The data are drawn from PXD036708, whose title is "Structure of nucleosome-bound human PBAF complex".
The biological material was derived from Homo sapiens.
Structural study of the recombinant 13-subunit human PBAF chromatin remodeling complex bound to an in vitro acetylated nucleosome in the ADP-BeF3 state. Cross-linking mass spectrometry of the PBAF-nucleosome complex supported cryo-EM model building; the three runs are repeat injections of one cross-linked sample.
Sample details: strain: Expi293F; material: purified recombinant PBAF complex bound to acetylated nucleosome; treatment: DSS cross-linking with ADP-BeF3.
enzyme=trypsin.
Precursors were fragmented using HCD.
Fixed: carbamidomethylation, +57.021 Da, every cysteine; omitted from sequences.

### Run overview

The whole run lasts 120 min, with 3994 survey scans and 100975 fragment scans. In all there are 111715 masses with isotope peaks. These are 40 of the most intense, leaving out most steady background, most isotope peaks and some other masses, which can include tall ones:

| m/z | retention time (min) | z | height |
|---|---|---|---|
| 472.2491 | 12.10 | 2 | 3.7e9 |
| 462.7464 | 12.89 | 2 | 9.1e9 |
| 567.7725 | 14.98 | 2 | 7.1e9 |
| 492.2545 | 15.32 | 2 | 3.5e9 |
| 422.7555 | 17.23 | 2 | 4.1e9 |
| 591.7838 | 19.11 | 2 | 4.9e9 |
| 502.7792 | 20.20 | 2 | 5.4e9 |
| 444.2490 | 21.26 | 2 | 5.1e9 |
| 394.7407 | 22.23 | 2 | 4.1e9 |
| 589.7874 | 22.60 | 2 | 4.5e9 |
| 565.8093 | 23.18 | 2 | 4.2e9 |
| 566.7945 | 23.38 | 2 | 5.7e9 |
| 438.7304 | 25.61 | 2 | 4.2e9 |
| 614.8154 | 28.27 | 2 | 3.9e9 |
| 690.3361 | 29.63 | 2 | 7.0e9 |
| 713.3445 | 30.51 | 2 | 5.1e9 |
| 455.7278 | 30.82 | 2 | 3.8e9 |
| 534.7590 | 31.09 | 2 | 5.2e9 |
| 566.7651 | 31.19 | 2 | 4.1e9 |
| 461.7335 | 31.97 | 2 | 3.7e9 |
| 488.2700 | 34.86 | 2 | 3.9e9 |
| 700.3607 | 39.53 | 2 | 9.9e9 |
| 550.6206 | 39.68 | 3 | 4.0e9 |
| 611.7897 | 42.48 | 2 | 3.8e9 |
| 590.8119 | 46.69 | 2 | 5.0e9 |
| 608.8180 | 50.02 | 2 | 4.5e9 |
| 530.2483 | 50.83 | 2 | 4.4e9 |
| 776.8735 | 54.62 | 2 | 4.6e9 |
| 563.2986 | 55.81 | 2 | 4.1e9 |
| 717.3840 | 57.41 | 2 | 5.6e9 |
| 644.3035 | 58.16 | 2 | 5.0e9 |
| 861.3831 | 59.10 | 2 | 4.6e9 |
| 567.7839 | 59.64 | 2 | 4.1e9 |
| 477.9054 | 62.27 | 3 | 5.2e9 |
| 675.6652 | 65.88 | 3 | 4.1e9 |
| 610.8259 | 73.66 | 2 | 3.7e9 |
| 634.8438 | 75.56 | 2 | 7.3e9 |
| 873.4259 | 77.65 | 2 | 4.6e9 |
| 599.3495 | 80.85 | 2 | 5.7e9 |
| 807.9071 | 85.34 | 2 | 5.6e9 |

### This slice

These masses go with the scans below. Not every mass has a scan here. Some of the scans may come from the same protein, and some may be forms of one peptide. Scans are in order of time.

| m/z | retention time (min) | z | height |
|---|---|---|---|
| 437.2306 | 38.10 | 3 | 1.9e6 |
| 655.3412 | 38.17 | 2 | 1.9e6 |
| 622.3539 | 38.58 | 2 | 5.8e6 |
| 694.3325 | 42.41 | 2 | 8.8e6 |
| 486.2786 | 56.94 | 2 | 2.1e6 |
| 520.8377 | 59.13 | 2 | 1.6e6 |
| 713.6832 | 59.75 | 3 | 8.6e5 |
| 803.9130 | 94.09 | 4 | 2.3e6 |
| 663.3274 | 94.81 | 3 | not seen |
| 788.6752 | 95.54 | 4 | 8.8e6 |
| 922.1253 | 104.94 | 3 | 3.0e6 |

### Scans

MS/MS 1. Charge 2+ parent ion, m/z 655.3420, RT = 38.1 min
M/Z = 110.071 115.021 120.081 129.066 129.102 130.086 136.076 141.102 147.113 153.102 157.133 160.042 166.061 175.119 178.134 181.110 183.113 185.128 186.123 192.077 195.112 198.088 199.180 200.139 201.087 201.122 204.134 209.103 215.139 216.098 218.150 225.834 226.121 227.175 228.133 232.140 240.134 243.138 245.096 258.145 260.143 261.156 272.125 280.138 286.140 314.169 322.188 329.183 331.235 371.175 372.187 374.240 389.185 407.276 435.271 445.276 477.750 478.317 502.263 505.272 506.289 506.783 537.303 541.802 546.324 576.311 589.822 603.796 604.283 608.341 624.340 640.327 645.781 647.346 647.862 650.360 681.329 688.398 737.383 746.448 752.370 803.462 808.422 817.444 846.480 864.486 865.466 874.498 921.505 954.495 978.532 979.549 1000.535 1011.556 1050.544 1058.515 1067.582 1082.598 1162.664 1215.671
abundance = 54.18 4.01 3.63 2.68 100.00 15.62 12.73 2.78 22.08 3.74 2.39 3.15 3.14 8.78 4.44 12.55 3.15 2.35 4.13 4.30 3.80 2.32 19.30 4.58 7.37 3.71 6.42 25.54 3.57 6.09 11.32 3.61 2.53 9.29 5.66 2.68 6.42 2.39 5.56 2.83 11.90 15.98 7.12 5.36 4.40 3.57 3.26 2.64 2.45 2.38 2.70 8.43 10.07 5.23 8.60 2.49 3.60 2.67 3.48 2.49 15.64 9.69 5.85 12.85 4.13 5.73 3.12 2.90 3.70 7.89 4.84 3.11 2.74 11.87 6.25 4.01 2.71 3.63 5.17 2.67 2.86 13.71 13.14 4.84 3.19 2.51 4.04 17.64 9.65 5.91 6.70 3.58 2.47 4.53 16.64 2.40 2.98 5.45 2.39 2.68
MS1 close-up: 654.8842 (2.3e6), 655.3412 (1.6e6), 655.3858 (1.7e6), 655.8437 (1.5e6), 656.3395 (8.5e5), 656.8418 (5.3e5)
Peak annotations:
147.113: y1
204.134: y2
261.156: y3
374.240: y4
537.303: y5
608.341: y6
737.383: y7
808.422: y8
921.505: y9
1050.544: y10
589.822: y11^2
260.143: b2
389.185: b3
129.102: y1-H2O
130.086: y1-NH3
186.123: y2-H2O
371.175: b3-H2O
228.133: internal-LGG
272.125: internal-AEA
314.169: internal-EIA
136.076: imm Y
Possible identities:
#1 MKEIAEAYLGGK	near certain

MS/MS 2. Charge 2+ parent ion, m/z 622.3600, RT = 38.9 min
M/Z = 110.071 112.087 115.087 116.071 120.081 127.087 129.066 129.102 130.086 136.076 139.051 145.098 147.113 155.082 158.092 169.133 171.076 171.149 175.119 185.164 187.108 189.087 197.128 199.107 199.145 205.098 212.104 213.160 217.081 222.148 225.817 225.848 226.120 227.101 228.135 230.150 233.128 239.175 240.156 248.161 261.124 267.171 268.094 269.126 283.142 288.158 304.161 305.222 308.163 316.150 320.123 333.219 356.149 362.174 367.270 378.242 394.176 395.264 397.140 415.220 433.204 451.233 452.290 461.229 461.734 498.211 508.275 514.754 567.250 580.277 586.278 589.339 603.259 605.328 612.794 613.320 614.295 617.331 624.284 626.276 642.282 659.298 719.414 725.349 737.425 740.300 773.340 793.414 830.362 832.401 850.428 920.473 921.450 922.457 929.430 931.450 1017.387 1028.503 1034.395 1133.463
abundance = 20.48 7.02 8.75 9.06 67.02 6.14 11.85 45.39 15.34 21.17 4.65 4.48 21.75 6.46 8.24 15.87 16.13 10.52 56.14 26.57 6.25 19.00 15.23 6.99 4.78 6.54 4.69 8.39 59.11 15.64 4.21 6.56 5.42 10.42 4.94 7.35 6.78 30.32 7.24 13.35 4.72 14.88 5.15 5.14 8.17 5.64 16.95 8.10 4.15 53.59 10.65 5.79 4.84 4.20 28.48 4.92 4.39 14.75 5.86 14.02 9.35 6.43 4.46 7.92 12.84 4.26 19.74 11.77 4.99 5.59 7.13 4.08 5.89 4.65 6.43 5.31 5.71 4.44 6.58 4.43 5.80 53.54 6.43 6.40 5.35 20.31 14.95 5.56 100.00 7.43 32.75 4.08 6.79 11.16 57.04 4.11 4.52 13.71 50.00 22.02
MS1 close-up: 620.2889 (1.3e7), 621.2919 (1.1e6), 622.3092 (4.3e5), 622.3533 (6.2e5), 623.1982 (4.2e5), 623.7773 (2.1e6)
Peak annotations: nothing assigned
Possible identities: no reliable match

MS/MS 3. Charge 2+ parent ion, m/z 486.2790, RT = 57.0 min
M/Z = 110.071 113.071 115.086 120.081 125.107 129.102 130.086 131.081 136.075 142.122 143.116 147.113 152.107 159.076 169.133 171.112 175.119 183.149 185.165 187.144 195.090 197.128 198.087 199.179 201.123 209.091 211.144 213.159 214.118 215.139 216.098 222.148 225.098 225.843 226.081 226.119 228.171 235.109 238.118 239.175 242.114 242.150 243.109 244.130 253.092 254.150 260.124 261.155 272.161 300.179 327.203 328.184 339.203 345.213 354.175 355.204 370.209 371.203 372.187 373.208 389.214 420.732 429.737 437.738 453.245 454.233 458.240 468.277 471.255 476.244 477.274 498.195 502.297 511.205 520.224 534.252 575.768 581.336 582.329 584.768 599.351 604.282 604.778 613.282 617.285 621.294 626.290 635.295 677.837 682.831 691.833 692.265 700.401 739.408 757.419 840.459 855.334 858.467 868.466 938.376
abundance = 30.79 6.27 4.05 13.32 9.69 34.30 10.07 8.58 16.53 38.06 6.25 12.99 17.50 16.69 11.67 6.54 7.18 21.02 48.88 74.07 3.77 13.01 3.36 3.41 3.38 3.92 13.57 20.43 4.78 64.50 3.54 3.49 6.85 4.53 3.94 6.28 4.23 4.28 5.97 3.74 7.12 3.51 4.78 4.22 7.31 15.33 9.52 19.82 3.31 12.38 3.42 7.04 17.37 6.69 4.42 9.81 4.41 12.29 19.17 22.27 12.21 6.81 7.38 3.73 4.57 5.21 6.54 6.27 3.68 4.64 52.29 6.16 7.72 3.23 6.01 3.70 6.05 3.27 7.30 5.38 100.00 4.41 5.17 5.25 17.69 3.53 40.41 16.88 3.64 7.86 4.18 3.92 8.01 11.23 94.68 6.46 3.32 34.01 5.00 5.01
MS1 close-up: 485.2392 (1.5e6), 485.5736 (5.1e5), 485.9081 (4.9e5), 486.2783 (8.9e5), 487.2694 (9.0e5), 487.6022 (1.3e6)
Peak annotations: nothing assigned
Possible identities: unknown

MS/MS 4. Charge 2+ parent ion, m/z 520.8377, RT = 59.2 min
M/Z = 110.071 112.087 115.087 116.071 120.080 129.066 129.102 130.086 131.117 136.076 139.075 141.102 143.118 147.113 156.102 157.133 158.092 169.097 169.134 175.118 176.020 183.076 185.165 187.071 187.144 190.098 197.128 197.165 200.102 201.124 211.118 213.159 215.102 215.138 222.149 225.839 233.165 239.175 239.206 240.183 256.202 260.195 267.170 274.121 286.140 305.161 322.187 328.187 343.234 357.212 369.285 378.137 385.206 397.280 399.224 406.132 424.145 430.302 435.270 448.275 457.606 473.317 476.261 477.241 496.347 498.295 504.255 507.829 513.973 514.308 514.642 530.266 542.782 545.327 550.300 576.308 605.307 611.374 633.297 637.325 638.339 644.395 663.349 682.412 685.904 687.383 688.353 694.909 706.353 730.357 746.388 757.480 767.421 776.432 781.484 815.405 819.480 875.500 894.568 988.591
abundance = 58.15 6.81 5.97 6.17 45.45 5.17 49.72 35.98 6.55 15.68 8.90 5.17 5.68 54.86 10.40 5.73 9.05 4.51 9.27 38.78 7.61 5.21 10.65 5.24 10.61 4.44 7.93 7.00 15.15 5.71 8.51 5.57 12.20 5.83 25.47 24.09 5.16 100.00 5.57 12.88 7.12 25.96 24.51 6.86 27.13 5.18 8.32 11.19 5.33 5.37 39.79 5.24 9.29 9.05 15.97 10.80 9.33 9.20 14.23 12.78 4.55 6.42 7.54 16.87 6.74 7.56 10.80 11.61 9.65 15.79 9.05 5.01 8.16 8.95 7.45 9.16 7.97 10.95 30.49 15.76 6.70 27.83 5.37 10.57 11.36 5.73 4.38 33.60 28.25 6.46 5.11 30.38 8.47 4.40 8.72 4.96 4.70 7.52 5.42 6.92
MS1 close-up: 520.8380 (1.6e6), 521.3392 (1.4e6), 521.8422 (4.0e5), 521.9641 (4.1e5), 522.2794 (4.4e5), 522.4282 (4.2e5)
Peak annotations:
147.113: y1
260.195: y2
644.395: y6
757.480: y7
397.280: b4
682.412: b7
781.484: b8
894.568: b9
129.102: y1-H2O
130.086: y1-NH3
143.118: a2
256.202: a3
369.285: a4
Possible identities:
#1 VALISPTVLK	toss-up

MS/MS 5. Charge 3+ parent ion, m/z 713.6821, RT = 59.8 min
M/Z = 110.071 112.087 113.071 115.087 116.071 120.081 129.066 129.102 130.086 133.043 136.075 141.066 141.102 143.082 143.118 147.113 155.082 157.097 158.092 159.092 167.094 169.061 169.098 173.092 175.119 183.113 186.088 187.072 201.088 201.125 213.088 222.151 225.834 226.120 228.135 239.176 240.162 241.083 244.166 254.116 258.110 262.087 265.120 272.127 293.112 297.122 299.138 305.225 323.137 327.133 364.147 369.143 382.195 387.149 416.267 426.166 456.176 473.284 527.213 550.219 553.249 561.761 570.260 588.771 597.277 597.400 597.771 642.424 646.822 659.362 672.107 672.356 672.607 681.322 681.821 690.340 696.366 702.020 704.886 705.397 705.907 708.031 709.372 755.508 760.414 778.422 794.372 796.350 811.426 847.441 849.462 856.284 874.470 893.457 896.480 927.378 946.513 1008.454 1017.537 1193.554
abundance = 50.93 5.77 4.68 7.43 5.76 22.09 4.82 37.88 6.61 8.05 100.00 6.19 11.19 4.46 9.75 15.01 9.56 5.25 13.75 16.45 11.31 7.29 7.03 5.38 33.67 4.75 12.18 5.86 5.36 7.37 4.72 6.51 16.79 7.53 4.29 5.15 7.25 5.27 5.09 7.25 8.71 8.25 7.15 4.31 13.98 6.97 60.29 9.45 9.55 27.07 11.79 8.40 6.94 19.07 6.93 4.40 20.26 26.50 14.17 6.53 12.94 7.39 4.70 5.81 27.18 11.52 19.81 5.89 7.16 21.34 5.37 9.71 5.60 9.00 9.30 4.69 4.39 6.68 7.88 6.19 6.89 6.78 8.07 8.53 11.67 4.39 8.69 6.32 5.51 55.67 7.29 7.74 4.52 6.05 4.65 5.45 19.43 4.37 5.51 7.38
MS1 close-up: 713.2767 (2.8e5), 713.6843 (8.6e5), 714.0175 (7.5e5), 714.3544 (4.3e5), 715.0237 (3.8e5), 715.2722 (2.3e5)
Peak annotations:
175.119: y1
416.267: y4
473.284: y5
659.362: y6
760.414: y7
847.441: y8
946.513: y9
1017.537: y10
382.195: b3
553.249: b5
794.372: b8
1008.454: b10
561.761: b11^2
1193.554: b12
597.277: b12^2
158.092: y1-NH3
681.322: b14-H2O^2
681.821: b14-NH3^2
186.088: internal-GGA
272.127: internal-GVD
299.138: internal-NPS
110.071: imm H
112.087: imm R-NH3
159.092: imm W
Possible identities:
#1 MIHGNPSGVDNAVSTWGGALR	near certain

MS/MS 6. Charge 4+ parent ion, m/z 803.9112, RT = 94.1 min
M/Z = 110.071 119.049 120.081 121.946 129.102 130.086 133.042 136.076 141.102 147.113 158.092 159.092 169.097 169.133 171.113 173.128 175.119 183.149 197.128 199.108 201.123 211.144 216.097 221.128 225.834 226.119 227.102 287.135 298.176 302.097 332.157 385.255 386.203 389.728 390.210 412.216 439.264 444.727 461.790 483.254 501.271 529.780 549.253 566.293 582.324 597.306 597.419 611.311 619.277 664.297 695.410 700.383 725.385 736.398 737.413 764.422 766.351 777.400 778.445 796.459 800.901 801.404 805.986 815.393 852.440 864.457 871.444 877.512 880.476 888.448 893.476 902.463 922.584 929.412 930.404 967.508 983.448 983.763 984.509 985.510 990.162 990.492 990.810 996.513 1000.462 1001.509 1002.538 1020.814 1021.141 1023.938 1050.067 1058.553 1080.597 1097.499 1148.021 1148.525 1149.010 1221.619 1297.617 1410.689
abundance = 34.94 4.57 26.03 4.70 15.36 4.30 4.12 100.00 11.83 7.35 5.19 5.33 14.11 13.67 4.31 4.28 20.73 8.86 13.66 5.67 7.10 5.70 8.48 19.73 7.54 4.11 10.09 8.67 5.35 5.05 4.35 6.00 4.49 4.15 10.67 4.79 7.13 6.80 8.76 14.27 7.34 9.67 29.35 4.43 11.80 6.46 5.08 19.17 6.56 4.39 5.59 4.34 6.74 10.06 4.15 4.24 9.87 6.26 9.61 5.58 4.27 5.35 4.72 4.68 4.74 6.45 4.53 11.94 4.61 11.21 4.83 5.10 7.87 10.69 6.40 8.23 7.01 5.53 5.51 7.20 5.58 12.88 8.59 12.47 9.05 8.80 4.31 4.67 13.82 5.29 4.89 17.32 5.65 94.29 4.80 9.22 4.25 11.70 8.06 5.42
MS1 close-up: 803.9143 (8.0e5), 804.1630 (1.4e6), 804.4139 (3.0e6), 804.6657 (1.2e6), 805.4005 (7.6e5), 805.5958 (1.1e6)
Peak annotations:
175.119: y1
390.210: y3
619.277: y5
766.351: y6
929.412: y7
1097.499: y9
549.253: y9^2
1297.617: y11
1410.689: y12
158.092: y1-NH3
725.385: b7-CH4SO
888.448: b8-CH4SO
1058.553: b10-CH4SO
298.176: internal-TVP
110.071: imm H
120.081: imm F
136.076: imm Y
Possible identities:
#1 M(ox)KEIAEAYLGGKVHSAVITVPAYFNDSQR with an M+2 precursor	very likely

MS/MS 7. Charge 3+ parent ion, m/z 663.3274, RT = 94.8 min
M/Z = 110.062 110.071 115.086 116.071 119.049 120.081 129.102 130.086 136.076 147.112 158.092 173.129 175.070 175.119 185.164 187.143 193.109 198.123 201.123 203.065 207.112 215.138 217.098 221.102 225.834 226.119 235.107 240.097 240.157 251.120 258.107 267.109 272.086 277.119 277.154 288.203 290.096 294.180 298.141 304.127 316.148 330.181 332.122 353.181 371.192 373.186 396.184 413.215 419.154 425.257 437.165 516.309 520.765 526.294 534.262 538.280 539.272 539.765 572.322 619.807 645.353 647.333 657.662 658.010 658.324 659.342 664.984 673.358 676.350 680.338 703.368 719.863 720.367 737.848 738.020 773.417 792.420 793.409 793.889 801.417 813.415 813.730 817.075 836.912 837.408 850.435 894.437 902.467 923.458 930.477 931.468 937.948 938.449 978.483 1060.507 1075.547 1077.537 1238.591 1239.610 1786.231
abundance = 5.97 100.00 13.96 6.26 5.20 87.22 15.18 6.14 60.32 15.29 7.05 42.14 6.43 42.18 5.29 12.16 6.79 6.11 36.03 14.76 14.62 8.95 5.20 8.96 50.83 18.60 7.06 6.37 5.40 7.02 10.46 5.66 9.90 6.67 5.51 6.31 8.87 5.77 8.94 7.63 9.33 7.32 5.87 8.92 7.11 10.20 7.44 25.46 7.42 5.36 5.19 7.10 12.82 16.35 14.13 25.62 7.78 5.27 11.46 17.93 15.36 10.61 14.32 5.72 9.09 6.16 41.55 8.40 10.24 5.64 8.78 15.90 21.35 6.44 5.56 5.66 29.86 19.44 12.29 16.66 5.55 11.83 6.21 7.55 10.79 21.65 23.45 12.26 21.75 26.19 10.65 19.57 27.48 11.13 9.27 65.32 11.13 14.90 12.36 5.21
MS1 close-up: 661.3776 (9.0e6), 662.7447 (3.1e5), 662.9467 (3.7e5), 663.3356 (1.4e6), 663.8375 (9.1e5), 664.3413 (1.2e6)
Peak annotations:
175.119: y1
288.203: y2
425.257: y3
572.322: y4
703.368: y5
850.435: y6
978.483: y7
1075.547: y8
538.280: y8^2
1238.591: y9
619.807: y9^2
676.350: y10^2
719.863: y11^2
793.409: y12^2
836.912: y13^2
894.437: y14^2
937.948: y15^2
201.123: b2
316.148: b3
158.092: y1-NH3
298.141: b3-H2O
173.129: a2
657.662: precursor-NH3^3
175.070: internal-SD-CO
198.123: internal-PQ-CO
203.065: internal-SD
207.112: internal-SF-CO
217.098: internal-SF-H2O
226.119: internal-PQ
235.107: internal-SF
272.086: internal-SDS-H2O
277.154: internal-LY
290.096: internal-SDS
373.186: internal-PQF
437.165: internal-SDSF
110.071: imm H
120.081: imm F
136.076: imm Y
720.367: y11^2 M+1
837.408: y13^2 M+1
938.449: y15^2 M+1
Possible identities:
#1 LSDSFSLYPQFMFHLR	near certain

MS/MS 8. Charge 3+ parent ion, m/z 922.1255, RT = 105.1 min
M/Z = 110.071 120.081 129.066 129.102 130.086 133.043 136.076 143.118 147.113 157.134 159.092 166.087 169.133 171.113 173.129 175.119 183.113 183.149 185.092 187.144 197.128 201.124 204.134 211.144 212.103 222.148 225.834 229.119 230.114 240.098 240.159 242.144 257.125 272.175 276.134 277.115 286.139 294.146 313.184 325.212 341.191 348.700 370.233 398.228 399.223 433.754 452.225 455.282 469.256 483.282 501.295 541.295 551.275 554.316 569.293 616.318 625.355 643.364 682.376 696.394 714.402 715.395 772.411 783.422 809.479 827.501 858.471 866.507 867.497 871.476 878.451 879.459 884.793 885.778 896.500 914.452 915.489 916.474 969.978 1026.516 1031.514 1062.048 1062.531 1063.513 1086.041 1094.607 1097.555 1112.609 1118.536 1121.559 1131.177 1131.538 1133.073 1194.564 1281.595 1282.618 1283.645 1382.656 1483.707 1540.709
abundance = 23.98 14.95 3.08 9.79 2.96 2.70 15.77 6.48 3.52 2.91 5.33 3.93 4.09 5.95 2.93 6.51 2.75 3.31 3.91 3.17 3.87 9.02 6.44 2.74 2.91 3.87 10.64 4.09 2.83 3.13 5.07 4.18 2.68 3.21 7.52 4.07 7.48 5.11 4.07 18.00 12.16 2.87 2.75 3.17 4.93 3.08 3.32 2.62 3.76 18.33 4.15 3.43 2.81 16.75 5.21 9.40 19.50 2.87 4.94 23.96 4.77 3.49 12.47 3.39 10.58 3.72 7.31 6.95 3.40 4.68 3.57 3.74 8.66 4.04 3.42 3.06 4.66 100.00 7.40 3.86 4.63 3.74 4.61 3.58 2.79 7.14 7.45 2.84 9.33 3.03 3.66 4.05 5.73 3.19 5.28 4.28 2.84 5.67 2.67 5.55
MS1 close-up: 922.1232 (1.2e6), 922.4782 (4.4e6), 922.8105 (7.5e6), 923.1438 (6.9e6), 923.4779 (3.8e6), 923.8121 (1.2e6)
Peak annotations:
147.113: y1
204.134: y2
341.191: y3
469.256: y4
616.318: y5
715.395: y6
772.411: y7
871.476: y8
1031.514: y9
1118.536: y10
1281.595: y11
1382.656: y12
1483.707: y13
1540.709: y14
969.978: y18^2
1026.516: y19^2
1062.048: y20^2
129.102: y1-H2O
130.086: y1-NH3
452.225: y4-NH3
286.139: internal-GID
399.223: internal-IGID
110.071: imm H
120.081: imm F
133.043: imm C(cam)
136.076: imm Y
Possible identities:
#1 (ac)-MSARGPAIGIDLGTTYSCVGVFQHGK	very likely

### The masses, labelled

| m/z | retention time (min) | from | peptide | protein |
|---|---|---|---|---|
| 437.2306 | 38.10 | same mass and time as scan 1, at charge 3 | MKEIAEAYLGGK | HSPA2 |
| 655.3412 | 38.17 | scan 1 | MKEIAEAYLGGK | HSPA2 |
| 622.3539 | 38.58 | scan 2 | unlabelled | - |
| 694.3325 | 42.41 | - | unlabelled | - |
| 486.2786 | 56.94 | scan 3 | unlabelled | - |
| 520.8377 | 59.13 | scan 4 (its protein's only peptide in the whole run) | VALISPTVLK (uncertain) | KDM4D (or a close relative), if the peptide is right (rests on one peptide) |
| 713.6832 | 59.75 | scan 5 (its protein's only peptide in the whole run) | MIHGNPSGVDNAVSTWGGALR | MVK (rests on one peptide) |
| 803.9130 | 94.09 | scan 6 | M(ox)KEIAEAYLGGKVHSAVITVPAYFNDSQR with an M+2 precursor | HSPA2 |
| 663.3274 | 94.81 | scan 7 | LSDSFSLYPQFMFHLR | SEC23B |
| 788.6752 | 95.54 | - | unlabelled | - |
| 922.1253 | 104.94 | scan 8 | (ac)-MSARGPAIGIDLGTTYSCVGVFQHGK | HSPA2 |

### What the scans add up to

- Scans 1, 6 and 8: 3 peptides of Heat shock-related 70 kDa protein 2 (HSPA2, P54652). These scans cover residues 1-26 and 128-156 of its 639 residues.